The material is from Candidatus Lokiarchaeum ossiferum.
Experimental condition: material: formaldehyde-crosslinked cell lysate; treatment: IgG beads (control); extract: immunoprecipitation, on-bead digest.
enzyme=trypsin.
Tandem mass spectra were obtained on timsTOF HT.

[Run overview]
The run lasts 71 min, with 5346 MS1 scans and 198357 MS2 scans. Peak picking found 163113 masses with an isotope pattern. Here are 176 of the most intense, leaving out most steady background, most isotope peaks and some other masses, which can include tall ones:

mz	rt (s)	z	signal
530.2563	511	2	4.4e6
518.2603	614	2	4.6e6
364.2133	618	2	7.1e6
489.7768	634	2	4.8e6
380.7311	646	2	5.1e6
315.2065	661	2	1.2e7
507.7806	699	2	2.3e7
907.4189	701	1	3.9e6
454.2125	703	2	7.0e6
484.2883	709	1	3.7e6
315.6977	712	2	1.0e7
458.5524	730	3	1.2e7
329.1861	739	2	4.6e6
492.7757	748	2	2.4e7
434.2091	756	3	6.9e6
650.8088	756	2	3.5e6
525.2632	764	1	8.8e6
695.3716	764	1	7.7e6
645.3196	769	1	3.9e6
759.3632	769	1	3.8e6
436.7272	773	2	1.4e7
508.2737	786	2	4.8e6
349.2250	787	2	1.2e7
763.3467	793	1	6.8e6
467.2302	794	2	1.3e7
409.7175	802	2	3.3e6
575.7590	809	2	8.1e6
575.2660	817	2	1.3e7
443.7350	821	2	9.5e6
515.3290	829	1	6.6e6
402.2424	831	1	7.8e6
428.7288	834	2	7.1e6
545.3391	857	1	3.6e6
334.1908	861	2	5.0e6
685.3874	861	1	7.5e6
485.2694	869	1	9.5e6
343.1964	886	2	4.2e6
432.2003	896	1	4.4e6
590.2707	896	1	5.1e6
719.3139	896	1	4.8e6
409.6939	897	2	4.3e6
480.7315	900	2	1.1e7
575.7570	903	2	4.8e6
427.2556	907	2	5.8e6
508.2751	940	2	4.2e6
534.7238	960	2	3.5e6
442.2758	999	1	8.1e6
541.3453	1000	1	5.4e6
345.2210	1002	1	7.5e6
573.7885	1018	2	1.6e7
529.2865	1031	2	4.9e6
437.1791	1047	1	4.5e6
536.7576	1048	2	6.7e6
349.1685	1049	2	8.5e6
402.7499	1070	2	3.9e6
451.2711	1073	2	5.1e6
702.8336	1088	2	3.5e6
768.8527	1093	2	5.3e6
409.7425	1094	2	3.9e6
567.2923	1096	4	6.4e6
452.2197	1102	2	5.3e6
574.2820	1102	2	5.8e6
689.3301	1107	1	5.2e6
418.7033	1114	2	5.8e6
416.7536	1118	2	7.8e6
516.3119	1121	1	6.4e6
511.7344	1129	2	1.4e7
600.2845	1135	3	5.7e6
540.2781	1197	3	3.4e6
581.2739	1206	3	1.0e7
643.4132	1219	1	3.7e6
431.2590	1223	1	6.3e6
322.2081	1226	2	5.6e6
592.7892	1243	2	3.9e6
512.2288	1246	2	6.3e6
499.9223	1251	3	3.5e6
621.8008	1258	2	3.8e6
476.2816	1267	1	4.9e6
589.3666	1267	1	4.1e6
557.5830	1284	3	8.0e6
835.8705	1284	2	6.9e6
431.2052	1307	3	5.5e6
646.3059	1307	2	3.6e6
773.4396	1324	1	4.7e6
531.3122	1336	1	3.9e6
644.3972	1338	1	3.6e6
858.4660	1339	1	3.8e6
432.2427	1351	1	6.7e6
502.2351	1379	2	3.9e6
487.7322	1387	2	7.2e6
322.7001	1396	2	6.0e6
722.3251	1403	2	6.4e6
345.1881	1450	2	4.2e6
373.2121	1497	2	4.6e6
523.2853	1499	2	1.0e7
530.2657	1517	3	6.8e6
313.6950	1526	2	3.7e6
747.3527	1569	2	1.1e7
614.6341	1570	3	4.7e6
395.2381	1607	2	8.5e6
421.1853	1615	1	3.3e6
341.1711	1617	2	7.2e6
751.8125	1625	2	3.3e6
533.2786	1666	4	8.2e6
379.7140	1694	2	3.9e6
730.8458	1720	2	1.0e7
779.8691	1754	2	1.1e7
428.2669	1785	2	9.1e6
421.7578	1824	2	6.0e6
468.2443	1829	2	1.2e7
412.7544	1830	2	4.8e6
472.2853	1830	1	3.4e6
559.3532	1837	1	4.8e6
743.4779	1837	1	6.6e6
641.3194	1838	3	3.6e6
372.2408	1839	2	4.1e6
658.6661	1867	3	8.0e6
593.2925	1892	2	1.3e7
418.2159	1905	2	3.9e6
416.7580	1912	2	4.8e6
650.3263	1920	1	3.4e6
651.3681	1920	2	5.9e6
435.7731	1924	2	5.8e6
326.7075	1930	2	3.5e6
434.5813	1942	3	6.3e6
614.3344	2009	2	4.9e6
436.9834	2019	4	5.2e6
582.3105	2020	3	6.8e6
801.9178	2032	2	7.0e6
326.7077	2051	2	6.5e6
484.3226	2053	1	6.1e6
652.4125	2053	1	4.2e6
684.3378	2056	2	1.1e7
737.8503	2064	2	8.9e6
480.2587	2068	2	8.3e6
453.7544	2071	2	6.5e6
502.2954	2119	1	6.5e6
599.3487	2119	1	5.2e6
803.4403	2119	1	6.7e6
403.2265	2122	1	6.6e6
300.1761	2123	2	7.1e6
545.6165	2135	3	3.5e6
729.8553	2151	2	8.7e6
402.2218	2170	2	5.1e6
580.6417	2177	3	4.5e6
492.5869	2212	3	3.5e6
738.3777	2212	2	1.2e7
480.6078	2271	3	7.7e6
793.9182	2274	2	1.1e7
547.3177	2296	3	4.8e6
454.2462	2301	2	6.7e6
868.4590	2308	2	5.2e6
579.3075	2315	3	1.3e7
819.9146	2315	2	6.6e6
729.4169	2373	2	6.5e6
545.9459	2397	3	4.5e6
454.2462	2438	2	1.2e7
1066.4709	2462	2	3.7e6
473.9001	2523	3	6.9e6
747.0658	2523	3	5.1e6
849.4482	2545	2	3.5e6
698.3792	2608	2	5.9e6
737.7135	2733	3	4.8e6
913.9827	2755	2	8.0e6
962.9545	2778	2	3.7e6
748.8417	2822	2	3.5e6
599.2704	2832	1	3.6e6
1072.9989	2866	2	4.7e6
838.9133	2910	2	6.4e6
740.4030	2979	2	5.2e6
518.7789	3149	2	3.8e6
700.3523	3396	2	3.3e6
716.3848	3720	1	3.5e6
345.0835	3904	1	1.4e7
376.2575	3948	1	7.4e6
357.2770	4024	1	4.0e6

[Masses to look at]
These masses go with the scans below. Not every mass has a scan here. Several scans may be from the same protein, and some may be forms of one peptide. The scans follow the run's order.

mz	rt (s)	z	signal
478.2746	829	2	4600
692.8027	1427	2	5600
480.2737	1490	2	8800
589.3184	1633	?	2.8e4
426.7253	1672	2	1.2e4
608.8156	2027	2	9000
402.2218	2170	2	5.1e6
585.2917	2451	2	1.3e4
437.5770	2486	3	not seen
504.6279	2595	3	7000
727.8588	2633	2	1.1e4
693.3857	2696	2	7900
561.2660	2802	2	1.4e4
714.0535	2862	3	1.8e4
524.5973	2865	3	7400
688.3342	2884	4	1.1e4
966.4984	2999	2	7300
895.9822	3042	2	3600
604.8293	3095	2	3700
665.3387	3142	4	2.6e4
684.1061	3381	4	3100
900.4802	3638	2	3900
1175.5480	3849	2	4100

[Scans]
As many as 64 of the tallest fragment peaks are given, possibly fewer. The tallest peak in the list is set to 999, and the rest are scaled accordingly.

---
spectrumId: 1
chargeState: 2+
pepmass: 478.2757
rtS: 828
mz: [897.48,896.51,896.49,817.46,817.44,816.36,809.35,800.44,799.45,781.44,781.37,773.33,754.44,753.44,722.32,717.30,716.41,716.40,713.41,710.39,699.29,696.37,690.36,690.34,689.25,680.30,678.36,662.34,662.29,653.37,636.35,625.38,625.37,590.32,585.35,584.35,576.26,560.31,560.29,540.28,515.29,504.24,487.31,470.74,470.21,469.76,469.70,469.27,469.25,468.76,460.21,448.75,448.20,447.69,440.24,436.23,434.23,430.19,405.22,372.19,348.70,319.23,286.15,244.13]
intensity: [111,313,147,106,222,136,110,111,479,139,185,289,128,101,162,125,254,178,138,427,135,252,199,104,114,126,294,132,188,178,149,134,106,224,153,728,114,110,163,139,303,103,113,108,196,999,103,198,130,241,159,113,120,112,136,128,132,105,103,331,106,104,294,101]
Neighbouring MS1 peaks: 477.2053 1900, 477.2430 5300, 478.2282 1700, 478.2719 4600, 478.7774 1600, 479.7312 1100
Labelled peaks:
m/z 487.31: y(5)
m/z 584.35: y(6) +P
m/z 799.45: y(8) +SQ
m/z 372.19: b(3) +RSQ
m/z 469.25: b(4) +P
m/z 540.28: b(5) +A
m/z 653.37: b(6) +I
m/z 710.39: b(7) +G
m/z 781.44: b(8) +A
m/z 286.15: y(3)-NH3
m/z 636.35: b(6)-NH3
m/z 625.38: a(6)
m/z 753.44: a(8)
m/z 469.27: prec-H2O 2+
m/z 469.76: prec-NH3 2+
Sequence: RSQPAIGAR 99%

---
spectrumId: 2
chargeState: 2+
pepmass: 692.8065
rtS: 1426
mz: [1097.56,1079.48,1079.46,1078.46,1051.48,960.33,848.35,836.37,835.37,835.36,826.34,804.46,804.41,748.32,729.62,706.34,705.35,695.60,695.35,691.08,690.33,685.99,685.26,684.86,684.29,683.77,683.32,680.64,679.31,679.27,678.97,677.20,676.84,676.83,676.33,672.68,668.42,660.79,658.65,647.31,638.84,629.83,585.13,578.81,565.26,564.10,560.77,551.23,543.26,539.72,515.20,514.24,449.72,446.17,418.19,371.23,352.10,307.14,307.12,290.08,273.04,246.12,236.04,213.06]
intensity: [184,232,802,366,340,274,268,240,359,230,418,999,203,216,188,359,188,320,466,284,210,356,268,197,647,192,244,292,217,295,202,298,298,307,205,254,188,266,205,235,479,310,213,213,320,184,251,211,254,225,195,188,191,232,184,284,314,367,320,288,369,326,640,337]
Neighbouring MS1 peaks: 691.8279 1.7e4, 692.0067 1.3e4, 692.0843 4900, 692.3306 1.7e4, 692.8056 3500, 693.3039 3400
Labelled peaks:
m/z 307.14: y(2) +C(+57.02)K
m/z 679.27: y(5) +ENE
m/z 826.34: y(6) +F
m/z 446.17: b(3) +RC(+57.02)E
m/z 706.34: b(5) +IF
m/z 835.37: b(6) +E
m/z 418.19: b(6) 2+
m/z 1078.46: b(8) +NE
m/z 539.72: b(8) 2+
m/z 684.29: prec-NH3 2+
Sequence: RC(+57.02)EIFENEC(+57.02)K 95%

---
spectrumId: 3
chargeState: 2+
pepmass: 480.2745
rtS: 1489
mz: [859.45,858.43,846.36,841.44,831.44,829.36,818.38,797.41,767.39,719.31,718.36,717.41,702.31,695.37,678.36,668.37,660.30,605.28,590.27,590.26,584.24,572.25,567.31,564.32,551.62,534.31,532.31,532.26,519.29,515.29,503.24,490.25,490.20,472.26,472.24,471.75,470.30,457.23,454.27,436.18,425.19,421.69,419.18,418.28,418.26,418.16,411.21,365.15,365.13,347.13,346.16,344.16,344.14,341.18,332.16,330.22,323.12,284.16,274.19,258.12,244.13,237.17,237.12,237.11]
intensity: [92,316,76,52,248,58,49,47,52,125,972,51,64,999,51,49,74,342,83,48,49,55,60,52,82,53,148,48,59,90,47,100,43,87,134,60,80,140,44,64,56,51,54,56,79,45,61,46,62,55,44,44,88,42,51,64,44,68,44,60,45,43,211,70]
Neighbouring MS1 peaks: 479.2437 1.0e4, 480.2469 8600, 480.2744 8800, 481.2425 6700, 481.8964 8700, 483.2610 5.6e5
Labelled peaks:
m/z 490.25: y(4)
m/z 605.28: y(5) +D
m/z 718.36: y(6) +I
m/z 831.44: y(7) +I
m/z 470.30: b(4)
m/z 244.13: y(2)-H2O
m/z 472.24: y(4)-H2O
m/z 237.11: y(4)-NH3 2+
m/z 567.31: b(5)-H2O
m/z 284.16: b(5)-H2O 2+
m/z 457.23: internal IIDD
Sequence: KIIDDIDK 98%

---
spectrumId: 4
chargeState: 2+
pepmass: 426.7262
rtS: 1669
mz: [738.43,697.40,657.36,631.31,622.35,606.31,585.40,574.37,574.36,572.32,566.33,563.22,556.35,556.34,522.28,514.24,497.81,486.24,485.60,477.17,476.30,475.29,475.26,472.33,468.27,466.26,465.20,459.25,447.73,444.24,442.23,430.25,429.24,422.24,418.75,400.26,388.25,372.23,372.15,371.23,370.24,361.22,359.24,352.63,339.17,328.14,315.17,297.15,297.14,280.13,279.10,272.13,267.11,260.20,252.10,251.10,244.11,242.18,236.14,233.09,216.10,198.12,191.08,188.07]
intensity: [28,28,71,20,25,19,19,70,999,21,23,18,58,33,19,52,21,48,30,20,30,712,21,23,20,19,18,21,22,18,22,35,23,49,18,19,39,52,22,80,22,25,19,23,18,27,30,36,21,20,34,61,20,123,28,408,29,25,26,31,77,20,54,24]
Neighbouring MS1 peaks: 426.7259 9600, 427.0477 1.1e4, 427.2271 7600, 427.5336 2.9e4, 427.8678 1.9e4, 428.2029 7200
Labelled peaks:
m/z 260.20: y(2) +LK
m/z 388.25: y(3) +Q
m/z 475.29: y(4) +S
m/z 574.36: y(5) +V
m/z 279.10: b(2) +DY
m/z 465.20: b(4) +VS
m/z 242.18: y(2)-H2O
m/z 370.24: y(3)-H2O
m/z 371.23: y(3)-NH3
m/z 556.35: y(5)-H2O
m/z 251.10: a(2)
m/z 216.10: internal SQ
m/z 297.15: internal VSQ-H2O
m/z 315.17: internal VSQ
Sequence: DYVSQLK 55%

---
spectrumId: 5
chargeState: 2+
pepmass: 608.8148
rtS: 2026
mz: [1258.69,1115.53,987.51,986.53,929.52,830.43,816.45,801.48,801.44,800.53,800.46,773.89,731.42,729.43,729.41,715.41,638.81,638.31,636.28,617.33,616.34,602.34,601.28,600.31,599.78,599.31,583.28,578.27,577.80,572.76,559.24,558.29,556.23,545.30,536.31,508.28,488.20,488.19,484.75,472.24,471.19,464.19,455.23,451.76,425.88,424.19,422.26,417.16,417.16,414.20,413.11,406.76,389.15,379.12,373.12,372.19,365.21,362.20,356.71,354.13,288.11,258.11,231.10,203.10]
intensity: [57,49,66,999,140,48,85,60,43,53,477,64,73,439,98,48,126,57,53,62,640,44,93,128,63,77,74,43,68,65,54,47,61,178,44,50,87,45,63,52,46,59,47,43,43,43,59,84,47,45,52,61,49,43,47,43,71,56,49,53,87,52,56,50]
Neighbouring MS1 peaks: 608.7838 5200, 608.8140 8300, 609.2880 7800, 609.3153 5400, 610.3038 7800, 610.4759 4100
Labelled peaks:
m/z 545.30: y(4)
m/z 616.34: y(5) +A
m/z 729.43: y(6) +L
m/z 365.21: y(6) 2+
m/z 800.46: y(7) +A
m/z 929.52: y(8) +E
m/z 986.53: y(9) +G
m/z 558.29: y(10) 2+ +E
m/z 231.10: b(2) +TE
m/z 417.16: b(4) +GE
m/z 488.20: b(5) +A
m/z 601.28: b(6) +L
m/z 599.31: y(5)-NH3
m/z 356.71: y(6)-NH3 2+
m/z 484.75: y(9)-H2O 2+
m/z 583.28: b(6)-H2O
m/z 203.10: a(2)
m/z 258.11: internal QE
Sequence: TEGEALAQELR 99%

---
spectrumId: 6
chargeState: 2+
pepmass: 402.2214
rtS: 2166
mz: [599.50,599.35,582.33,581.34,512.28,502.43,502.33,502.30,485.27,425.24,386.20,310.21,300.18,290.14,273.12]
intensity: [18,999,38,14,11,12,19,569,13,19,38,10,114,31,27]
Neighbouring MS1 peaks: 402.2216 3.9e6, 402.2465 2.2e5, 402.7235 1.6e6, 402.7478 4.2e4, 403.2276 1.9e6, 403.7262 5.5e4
Labelled peaks:
m/z 502.30: y(5)
m/z 599.35: y(6) +P
m/z 300.18: y(6) 2+
m/z 485.27: y(5)-NH3
m/z 582.33: y(6)-NH3
Sequence: FGPAGINK 85%

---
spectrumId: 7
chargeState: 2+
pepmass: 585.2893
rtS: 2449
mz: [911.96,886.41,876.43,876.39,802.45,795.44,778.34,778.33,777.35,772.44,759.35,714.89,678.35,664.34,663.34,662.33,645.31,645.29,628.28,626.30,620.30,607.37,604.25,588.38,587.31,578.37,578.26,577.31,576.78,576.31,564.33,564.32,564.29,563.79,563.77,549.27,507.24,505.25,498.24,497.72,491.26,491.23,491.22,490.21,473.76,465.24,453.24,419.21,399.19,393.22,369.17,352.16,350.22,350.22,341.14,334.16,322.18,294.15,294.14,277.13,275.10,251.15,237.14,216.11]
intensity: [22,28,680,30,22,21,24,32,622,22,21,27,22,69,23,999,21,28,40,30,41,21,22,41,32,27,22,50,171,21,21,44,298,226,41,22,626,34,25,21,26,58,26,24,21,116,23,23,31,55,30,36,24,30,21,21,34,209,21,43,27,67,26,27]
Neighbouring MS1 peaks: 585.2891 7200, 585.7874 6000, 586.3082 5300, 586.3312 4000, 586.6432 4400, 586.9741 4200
Labelled peaks: nothing assigned
Sequence: unassigned

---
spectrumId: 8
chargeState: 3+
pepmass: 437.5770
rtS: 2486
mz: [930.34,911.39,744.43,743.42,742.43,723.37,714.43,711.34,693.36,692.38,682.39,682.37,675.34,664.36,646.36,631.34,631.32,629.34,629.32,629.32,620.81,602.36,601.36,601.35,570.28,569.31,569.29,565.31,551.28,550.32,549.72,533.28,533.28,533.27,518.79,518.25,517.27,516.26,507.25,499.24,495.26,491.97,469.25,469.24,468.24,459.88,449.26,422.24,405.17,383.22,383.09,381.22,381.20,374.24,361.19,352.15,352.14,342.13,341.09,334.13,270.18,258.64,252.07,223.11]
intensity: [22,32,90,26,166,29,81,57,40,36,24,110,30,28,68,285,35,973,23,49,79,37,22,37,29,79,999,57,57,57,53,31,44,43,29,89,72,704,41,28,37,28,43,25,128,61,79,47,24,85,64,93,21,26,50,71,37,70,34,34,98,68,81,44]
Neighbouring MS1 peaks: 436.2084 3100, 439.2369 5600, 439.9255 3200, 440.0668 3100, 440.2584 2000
Labelled peaks:
m/z 381.22: y(3) +YAK
m/z 468.24: y(4) +S
m/z 569.29: y(5) +T
m/z 682.37: y(6) +I
m/z 516.26: b(4)
m/z 258.64: b(4) 2+
m/z 629.34: b(5) +I
m/z 742.43: b(6) +I
m/z 422.24: b(7) 2+ +T
m/z 551.28: y(5)-H2O
m/z 664.36: y(6)-H2O
m/z 383.22: b(3)-H2O
m/z 601.35: a(5)
m/z 352.15: internal TSY
Sequence: IRMDIITSYAK 99%

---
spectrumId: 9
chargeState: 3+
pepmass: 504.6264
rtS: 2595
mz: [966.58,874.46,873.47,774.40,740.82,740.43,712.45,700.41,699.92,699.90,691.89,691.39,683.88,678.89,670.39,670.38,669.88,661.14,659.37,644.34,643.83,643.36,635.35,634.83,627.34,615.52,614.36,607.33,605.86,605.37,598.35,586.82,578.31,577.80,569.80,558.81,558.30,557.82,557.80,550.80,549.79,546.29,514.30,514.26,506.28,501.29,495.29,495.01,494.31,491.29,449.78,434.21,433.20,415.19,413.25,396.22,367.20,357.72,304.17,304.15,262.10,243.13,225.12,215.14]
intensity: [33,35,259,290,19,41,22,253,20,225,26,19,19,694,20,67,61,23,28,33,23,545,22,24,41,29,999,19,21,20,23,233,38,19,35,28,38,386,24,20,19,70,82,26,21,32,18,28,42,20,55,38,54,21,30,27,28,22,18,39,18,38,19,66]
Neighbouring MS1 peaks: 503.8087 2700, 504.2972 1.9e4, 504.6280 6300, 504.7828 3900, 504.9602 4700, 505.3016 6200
Labelled peaks:
m/z 433.20: y(3) +EER
m/z 546.29: y(4) +I
m/z 659.37: y(5) +L
m/z 774.40: y(6) +D
m/z 873.47: y(7) +V
m/z 501.29: y(8) 2+ +K
m/z 558.30: y(9) 2+ +N
m/z 586.82: y(10) 2+ +G
m/z 643.36: y(11) 2+ +L
m/z 699.90: y(12) 2+ +L
m/z 415.19: y(3)-H2O
m/z 549.79: y(9)-NH3 2+
m/z 691.39: y(12)-NH3 2+
m/z 413.25: internal LGNK
m/z 700.41: y(12) 2+ 13C
Sequence: ILLGNKVDLIEER 99%

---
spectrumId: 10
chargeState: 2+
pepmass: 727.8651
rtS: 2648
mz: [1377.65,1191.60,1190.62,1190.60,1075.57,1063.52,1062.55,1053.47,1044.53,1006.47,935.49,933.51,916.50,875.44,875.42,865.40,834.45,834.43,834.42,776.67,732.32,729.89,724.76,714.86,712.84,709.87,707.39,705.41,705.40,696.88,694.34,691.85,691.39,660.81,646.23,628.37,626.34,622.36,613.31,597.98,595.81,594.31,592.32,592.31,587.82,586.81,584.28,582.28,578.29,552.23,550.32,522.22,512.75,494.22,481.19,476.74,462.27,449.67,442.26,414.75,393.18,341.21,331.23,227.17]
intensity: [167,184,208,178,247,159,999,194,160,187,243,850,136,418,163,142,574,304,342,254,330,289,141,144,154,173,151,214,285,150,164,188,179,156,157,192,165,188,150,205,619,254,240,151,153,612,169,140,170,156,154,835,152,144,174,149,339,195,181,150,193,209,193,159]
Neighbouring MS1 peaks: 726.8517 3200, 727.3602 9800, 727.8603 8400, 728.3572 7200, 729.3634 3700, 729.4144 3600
Labelled peaks:
m/z 592.31: y(6)
m/z 705.40: y(7) +I
m/z 834.43: y(8) +E
m/z 933.51: y(9) +V
m/z 1062.55: y(10) +E
m/z 1190.62: y(11) +Q
m/z 595.81: y(11) 2+
m/z 393.18: b(3) +TYQ
m/z 522.22: b(4) +E
m/z 916.50: y(9)-NH3
m/z 1044.53: y(10)-H2O
m/z 586.81: y(11)-H2O 2+
m/z 732.32: b(6)-H2O
m/z 494.22: a(4)
Sequence: TYQEVEIMGSLGK 99%

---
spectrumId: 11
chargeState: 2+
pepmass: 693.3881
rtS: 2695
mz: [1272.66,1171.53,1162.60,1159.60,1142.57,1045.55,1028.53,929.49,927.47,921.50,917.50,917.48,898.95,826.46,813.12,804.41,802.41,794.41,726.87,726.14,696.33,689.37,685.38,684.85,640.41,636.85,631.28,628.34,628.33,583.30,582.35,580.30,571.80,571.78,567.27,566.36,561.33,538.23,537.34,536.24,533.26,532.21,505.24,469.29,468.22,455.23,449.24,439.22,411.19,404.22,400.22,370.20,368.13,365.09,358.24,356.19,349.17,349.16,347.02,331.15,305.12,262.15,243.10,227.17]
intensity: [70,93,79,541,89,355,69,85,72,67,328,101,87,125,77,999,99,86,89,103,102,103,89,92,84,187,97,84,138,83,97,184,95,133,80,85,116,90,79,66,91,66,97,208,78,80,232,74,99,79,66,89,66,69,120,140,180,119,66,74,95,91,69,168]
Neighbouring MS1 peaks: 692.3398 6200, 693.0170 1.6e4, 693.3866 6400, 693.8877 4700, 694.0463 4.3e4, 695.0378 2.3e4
Labelled peaks:
m/z 349.17: y(3) +DSK
m/z 561.33: y(5) +IV
m/z 689.37: y(6) +Q
m/z 804.41: y(7) +D
m/z 917.50: y(8) +I
m/z 1045.55: y(9) +Q
m/z 1159.60: y(10) +N
m/z 580.30: y(10) 2+
m/z 1272.66: y(11) +L
m/z 636.85: y(11) 2+
m/z 227.17: b(2) +IL
m/z 469.29: b(4) +NQ
m/z 582.35: b(5) +I
m/z 1028.53: y(9)-NH3
m/z 1142.57: y(10)-NH3
m/z 571.78: y(10)-NH3 2+
m/z 628.33: y(11)-NH3 2+
m/z 921.50: b(8)-NH3
Sequence: ILNQIDQIVDSK 99%

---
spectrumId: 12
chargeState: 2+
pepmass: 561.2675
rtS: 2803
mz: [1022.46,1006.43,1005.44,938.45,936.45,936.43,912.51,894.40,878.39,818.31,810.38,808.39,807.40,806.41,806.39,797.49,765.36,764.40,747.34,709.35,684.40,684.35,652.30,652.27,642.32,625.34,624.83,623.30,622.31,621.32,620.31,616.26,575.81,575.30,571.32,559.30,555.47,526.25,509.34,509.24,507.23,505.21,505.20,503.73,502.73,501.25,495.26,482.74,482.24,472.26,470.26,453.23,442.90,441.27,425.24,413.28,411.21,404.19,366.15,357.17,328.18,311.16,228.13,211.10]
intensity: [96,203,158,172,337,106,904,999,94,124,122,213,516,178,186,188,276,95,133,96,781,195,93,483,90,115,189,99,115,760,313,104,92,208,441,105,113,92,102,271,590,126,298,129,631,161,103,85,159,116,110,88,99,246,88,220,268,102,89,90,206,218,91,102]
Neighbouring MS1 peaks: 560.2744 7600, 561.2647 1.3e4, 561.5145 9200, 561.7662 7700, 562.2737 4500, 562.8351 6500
Labelled peaks:
m/z 505.20: y(4)
m/z 652.27: y(5) +F
m/z 765.36: y(6) +L
m/z 894.40: y(7) +E
m/z 1022.46: y(8) +Q
m/z 228.13: b(2) +VQ
m/z 357.17: b(3) +E
m/z 470.26: b(4) +L
m/z 747.34: y(6)-H2O
m/z 1005.44: y(8)-NH3
m/z 502.73: y(8)-H2O 2+
m/z 453.23: b(4)-NH3
Sequence: VQELFDFSH 99%

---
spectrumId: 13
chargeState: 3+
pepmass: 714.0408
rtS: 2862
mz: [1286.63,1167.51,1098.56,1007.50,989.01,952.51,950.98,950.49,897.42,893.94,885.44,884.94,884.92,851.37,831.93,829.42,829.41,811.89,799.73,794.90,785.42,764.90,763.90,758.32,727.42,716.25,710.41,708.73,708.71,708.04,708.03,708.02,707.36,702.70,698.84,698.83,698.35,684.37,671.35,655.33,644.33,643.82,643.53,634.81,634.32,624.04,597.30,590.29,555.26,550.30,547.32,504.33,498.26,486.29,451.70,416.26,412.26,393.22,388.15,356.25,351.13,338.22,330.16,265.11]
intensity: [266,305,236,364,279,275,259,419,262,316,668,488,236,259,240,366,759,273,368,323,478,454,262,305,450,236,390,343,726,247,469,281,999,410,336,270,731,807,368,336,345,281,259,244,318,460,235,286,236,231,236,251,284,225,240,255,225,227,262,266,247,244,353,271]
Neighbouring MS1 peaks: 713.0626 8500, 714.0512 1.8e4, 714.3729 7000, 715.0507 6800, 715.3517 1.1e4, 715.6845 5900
Labelled peaks:
m/z 547.32: y(5)
m/z 684.37: y(6) +H
m/z 785.42: y(7) +T
m/z 393.22: y(7) 2+
m/z 550.30: y(10) 2+ +SNI
m/z 707.36: y(13) 2+ +QAD
m/z 763.90: y(14) 2+ +L
m/z 829.41: y(15) 2+ +M
m/z 727.42: b(6)
m/z 498.26: y(9)-NH3 2+
m/z 634.32: y(12)-H2O 2+
m/z 634.81: y(12)-NH3 2+
m/z 698.35: y(13)-H2O 2+
m/z 698.84: y(13)-NH3 2+
m/z 884.94: y(16)-NH3 2+
m/z 597.30: b(5)-NH3
m/z 831.93: b(15)-H2O 2+
m/z 989.01: b(18)-NH3 2+
m/z 708.03: prec-H2O 3+
m/z 388.15: internal ADSN
m/z 885.44: y(16)-NH3 2+ 13C
Sequence: QLIQMLQADSNITHSEIAK 90%

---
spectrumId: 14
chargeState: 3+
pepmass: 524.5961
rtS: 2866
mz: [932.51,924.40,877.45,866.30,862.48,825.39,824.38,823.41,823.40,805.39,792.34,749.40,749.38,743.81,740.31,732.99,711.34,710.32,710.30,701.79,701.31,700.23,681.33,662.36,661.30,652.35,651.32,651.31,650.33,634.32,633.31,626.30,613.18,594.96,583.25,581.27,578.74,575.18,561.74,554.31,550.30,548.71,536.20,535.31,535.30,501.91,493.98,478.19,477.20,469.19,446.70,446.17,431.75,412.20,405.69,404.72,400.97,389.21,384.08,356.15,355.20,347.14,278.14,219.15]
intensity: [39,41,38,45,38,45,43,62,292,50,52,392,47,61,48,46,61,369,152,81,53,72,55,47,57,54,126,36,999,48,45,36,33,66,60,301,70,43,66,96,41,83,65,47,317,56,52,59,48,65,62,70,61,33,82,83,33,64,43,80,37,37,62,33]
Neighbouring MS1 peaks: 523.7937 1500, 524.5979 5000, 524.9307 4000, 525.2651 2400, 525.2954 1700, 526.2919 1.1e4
Labelled peaks:
m/z 535.30: y(4)
m/z 650.33: y(5) +D
m/z 749.40: y(6) +V
m/z 862.48: y(7) +I
m/z 431.75: y(7) 2+
m/z 581.27: b(5)
m/z 710.30: b(6) +E
m/z 823.40: b(7) +I
m/z 412.20: b(7) 2+
m/z 347.14: b(6)-NH3 2+
m/z 805.39: b(7)-H2O
m/z 633.31: b(11)-H2O 2+
Sequence: DSHQLEIVDFVNR 90%

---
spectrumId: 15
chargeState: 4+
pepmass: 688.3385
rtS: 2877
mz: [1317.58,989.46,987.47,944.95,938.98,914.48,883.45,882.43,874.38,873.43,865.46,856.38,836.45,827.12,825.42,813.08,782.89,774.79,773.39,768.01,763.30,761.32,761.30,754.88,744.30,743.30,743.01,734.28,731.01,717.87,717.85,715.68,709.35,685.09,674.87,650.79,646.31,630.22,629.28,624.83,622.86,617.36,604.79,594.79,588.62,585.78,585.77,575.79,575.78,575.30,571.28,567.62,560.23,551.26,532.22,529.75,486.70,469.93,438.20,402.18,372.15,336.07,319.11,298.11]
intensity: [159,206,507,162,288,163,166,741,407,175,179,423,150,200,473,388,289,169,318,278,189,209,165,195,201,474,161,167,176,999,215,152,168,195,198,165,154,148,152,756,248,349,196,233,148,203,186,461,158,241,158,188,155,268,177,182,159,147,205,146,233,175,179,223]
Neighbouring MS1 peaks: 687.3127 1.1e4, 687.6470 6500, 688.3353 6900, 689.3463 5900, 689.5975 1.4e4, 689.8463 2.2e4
Labelled peaks: nothing assigned
Sequence: unidentified

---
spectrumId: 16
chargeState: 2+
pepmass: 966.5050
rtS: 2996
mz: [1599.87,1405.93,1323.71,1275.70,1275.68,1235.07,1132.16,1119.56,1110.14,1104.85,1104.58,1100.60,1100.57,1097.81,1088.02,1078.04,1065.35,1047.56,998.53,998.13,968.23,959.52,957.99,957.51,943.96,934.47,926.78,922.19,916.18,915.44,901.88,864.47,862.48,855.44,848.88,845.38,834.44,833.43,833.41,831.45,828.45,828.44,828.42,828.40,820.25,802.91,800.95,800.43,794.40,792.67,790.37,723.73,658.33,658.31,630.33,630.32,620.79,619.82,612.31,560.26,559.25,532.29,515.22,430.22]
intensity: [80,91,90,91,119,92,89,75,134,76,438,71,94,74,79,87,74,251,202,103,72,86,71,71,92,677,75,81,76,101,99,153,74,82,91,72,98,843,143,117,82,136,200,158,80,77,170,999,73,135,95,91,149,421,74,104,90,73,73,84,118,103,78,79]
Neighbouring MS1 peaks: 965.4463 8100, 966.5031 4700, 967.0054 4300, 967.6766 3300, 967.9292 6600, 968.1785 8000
Labelled peaks:
m/z 532.29: y(5)
m/z 833.43: y(8) +PGF
m/z 934.47: y(9) +T
m/z 1047.56: y(10) +I
m/z 1104.58: y(11) +G
m/z 1599.87: y(16)
m/z 800.43: y(16) 2+
m/z 864.47: y(17) 2+ +Q
m/z 559.25: b(5)
m/z 658.31: b(6) +V
m/z 828.42: b(8) +GL
m/z 998.53: b(10) +GI
m/z 855.44: y(17)-H2O 2+
m/z 630.32: a(6)
m/z 957.51: prec-H2O 2+
m/z 957.99: prec-NH3 2+
Sequence: FGQPEVGLGITPGFAGTQR 99%

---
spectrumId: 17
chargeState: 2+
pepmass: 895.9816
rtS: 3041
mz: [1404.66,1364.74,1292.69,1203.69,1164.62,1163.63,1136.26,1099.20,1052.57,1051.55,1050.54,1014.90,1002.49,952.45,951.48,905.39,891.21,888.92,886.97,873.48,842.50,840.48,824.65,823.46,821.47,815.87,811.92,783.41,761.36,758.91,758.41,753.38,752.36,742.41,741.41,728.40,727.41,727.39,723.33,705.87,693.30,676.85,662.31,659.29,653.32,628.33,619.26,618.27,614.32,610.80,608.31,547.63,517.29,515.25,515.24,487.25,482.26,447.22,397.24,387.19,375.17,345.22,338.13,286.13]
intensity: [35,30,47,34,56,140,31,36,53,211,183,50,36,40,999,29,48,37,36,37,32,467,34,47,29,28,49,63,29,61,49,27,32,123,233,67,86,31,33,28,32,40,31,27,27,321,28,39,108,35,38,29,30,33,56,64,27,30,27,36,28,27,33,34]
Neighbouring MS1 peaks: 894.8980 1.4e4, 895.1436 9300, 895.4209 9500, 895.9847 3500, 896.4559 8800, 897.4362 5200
Labelled peaks:
m/z 753.38: y(7)
m/z 951.48: y(9) +PT
m/z 1050.54: y(10) +V
m/z 1163.63: y(11) +L
m/z 628.33: b(6)
m/z 741.41: b(7) +L
m/z 840.48: b(8) +V
m/z 482.26: b(5)-H2O
m/z 823.46: b(8)-NH3
m/z 886.97: prec-H2O 2+
m/z 387.19: internal ISDA
m/z 1051.55: y(10) 13C
Sequence: IISDAQLVPTDFGSSIK 90%

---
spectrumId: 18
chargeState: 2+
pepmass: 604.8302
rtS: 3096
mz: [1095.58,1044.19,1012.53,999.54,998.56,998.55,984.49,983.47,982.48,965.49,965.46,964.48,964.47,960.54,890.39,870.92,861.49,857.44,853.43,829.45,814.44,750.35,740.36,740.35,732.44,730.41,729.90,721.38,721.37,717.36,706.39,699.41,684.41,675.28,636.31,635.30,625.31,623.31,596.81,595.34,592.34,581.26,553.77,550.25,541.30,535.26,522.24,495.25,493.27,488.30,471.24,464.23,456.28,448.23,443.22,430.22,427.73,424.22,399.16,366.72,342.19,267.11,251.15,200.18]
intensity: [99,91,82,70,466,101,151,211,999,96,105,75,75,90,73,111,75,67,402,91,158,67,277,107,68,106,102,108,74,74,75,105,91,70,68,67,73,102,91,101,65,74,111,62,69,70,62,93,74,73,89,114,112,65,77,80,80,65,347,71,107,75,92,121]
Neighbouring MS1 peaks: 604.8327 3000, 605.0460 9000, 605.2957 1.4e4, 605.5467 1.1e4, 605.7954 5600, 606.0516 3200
Labelled peaks:
m/z 399.16: y(3) +HEN
m/z 740.36: y(6) +DLL
m/z 853.43: y(7) +I
m/z 982.48: y(8) +E
m/z 1095.58: y(9) +I
m/z 964.48: y(8)-H2O
m/z 965.46: y(8)-NH3
Sequence: LIEIDLLHEN 99%

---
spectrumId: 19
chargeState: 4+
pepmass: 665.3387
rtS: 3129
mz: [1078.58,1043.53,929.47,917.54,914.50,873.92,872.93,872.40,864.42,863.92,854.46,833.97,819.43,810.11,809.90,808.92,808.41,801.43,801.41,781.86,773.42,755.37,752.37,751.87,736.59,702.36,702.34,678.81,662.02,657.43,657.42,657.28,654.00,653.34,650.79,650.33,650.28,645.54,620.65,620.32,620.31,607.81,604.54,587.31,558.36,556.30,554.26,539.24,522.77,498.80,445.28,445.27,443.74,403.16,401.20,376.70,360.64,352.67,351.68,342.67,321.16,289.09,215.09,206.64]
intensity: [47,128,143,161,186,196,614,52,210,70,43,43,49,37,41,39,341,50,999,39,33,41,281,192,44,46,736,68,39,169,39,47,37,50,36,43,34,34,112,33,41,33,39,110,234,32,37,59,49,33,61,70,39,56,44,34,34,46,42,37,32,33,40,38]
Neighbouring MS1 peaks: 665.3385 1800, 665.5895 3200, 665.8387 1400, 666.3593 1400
Labelled peaks:
m/z 445.27: y(4)
m/z 558.36: y(5) +L
m/z 657.43: y(6) +V
m/z 917.54: y(8) +PY
m/z 607.81: y(10) 2+ +HC(+57.02)
m/z 751.87: y(12) 2+ +C(+57.02)Q
m/z 808.41: y(13) 2+ +L
m/z 872.93: y(14) 2+ +E
m/z 929.47: y(15) 2+ +L
m/z 819.43: y(20) 3+
m/z 587.31: b(5)
m/z 702.34: b(6) +D
m/z 351.68: b(6) 2+
m/z 801.41: b(7) +V
m/z 401.20: b(7) 2+
m/z 914.50: b(8) +L
m/z 1043.53: b(9) +E
m/z 863.92: y(14)-H2O 2+
m/z 864.42: y(14)-NH3 2+
m/z 342.67: b(6)-H2O 2+
m/z 650.33: b(11)-NH3 2+
m/z 403.16: internal ELC(+57.02)
m/z 539.24: internal LC(+57.02)QH
m/z 752.37: y(12) 2+ 13C
Sequence: TTRVEDVLELC(+57.02)QHC(+57.02)PYVLNALK 99%

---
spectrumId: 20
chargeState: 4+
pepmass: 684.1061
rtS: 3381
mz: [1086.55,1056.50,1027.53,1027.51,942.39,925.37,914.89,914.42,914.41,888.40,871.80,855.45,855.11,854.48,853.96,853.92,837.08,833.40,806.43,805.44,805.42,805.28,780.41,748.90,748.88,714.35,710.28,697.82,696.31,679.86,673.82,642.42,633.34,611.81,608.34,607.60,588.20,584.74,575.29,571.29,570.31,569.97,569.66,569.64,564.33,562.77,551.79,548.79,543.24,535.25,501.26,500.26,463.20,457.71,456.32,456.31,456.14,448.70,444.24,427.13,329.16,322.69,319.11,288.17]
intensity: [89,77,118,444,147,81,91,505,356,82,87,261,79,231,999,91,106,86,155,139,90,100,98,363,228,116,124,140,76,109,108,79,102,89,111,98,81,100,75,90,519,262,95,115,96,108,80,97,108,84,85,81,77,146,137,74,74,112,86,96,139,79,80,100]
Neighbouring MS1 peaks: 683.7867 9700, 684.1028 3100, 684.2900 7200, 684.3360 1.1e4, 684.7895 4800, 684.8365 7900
Labelled peaks:
m/z 456.32: y(4)
m/z 642.42: y(6) +SV
m/z 748.90: y(13) 2+
m/z 805.44: y(14) 2+ +I
m/z 853.96: y(15) 2+ +P
m/z 569.64: y(15) 3+
m/z 855.11: y(22) 3+
m/z 571.29: b(5)
m/z 914.42: b(8) +VDE
m/z 457.71: b(8) 2+
m/z 1027.51: b(9) +L
m/z 562.77: b(10) 2+ +P
m/z 501.26: y(9)-H2O 2+
m/z 448.70: b(8)-H2O 2+
m/z 679.86: prec-NH3 4+
Sequence: GIDERVDELPISAYRDDFSVPVLK 90%

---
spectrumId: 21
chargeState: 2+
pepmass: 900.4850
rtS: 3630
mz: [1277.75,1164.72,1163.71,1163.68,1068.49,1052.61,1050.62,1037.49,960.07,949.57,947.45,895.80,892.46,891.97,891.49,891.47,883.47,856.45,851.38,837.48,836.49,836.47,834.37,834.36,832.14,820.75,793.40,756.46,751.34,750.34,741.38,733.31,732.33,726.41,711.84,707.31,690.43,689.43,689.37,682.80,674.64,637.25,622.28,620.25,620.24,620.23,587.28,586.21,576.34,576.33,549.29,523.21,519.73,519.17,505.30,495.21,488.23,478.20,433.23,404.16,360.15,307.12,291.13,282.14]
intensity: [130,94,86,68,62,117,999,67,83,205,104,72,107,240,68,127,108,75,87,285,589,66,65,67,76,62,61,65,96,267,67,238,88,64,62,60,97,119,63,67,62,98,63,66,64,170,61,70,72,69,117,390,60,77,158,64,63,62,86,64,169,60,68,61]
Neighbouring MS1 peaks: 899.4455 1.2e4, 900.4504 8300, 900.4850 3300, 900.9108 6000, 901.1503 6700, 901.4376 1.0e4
Labelled peaks:
m/z 505.30: y(5)
m/z 576.34: y(6) +A
m/z 689.43: y(7) +L
m/z 836.49: y(8) +F
m/z 949.57: y(9) +I
m/z 1050.62: y(10) +T
m/z 1163.71: y(11) +I
m/z 1277.75: y(12) +N
m/z 360.15: b(4)
m/z 523.21: b(5) +Y
m/z 637.25: b(6) +N
m/z 750.34: b(7) +I
m/z 851.38: b(8) +T
m/z 620.23: b(6)-NH3
m/z 732.33: b(7)-H2O
m/z 733.31: b(7)-NH3
m/z 834.36: b(8)-NH3
m/z 947.45: b(9)-NH3
m/z 891.47: prec-H2O 2+
m/z 891.97: prec-NH3 2+
m/z 1164.72: y(11) 13C
Sequence: TSGNYNITIFLASASLK 99%

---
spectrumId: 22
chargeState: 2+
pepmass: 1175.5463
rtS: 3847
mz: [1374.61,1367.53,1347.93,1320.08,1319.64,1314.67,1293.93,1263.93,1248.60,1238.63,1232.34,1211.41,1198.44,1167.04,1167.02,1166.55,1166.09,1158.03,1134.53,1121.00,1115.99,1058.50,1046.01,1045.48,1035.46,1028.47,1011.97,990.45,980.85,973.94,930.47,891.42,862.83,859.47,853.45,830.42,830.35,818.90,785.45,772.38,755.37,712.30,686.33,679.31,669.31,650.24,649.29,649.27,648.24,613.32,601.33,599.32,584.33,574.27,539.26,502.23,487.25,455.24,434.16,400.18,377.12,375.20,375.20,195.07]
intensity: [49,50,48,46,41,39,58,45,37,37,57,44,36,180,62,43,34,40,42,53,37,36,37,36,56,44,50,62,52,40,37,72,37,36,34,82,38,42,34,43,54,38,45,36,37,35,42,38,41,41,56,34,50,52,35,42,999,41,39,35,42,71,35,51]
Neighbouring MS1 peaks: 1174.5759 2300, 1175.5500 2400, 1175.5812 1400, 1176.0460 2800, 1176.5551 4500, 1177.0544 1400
Labelled peaks:
m/z 487.25: y(4)
m/z 830.42: y(7) +ETI
m/z 1045.48: y(17) 2+
m/z 375.20: b(3) +IFN
m/z 772.38: b(6) +YFS
m/z 1374.61: b(11)-NH3
m/z 1166.55: prec-H2O 2+
m/z 1167.02: prec-NH3 2+
Sequence: IFNYFSDFDELEETIPNEK 90%

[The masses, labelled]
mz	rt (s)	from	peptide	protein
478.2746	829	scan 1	RSQPAIGAR	HTH asnC-type domain-containing protein (A0ABY6HR49)
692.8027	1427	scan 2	RC(+57.02)EIFENEC(+57.02)K	Gfo/Idh/MocA family oxidoreductase (A0ABY6HVH4)
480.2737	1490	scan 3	KIIDDIDK	HTH asnC-type domain-containing protein (A0ABY6HR49)
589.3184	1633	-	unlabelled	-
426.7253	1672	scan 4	DYVSQLK (uncertain)	HTH asnC-type domain-containing protein (A0ABY6HR49), if the peptide is right
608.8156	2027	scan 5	TEGEALAQELR	GTP-binding protein (A0ABY6HY04)
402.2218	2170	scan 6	FGPAGINK	Uncharacterized protein (A0ABY6HK56)
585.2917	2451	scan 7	unlabelled	-
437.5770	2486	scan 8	IRMDIITSYAK	HTH asnC-type domain-containing protein (A0ABY6HQL6)
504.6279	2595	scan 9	ILLGNKVDLIEER	GTP-binding protein (A0ABY6HY04)
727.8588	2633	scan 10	TYQEVEIMGSLGK	Gfo/Idh/MocA family oxidoreductase (A0ABY6HVH4)
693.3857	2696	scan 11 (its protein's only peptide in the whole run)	ILNQIDQIVDSK	Uncharacterized protein (A0ABY6HRV2) (rests on one peptide)
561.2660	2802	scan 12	VQELFDFSH	Flavin reductase like domain-containing protein (A0ABY6HWP9)
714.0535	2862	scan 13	QLIQMLQADSNITHSEIAK	HTH asnC-type domain-containing protein (A0ABY6HQL6)
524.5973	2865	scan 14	DSHQLEIVDFVNR	Gfo/Idh/MocA family oxidoreductase (A0ABY6HVH4)
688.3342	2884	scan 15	unlabelled	-
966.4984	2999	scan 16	FGQPEVGLGITPGFAGTQR	3-hydroxypropionyl-coenzyme A dehydratase (A0ABY6HT37)
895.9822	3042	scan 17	IISDAQLVPTDFGSSIK	Uncharacterized protein (A0ABY6HK56)
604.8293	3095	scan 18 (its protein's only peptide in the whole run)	LIEIDLLHEN	Uncharacterized protein (A0ABY6HZU2) (rests on one peptide)
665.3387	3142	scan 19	TTRVEDVLELC(+57.02)QHC(+57.02)PYVLNALK	HTH asnC-type domain-containing protein (A0ABY6HR49)
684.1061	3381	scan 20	GIDERVDELPISAYRDDFSVPVLK	Flavin reductase like domain-containing protein (A0ABY6HWP9)
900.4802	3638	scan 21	TSGNYNITIFLASASLK	HTH asnC-type domain-containing protein (A0ABY6HR49)
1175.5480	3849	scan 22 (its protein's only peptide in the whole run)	IFNYFSDFDELEETIPNEK	Uncharacterized protein (A0ABY6HX61) (rests on one peptide)

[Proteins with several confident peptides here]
- Scans 1, 3, 19 and 21: 4 peptides of HTH asnC-type domain-containing protein (NEF87_001334, A0ABY6HR49). These scans cover residues 5-12, 35-43 and 76-114 of its 187 residues. Scan 4 may belong here too.
- Scans 2, 10 and 14: 3 peptides of Gfo/Idh/MocA family oxidoreductase (NEF87_003807, A0ABY6HVH4). These scans cover residues 76-85, 299-311 and 344-356 of its 443 residues.
- Scans 5 and 9: 2 peptides of GTP-binding protein (NEF87_004027, A0ABY6HY04). These scans cover residues 118-130 and 135-145 of its 182 residues.
- Scans 6 and 17: 2 peptides of Uncharacterized protein (NEF87_000185, A0ABY6HK56). These scans cover residues 74-81 and 316-332 of its 359 residues.
- Scans 8 and 13: 2 peptides of HTH asnC-type domain-containing protein (NEF87_001995, A0ABY6HQL6). These scans cover residues 12-30 and 135-145 of its 181 residues.
- Scans 12 and 20: 2 peptides of Flavin reductase like domain-containing protein (NEF87_004227, A0ABY6HWP9). These scans cover residues 110-133 and 249-257 of its 257 residues.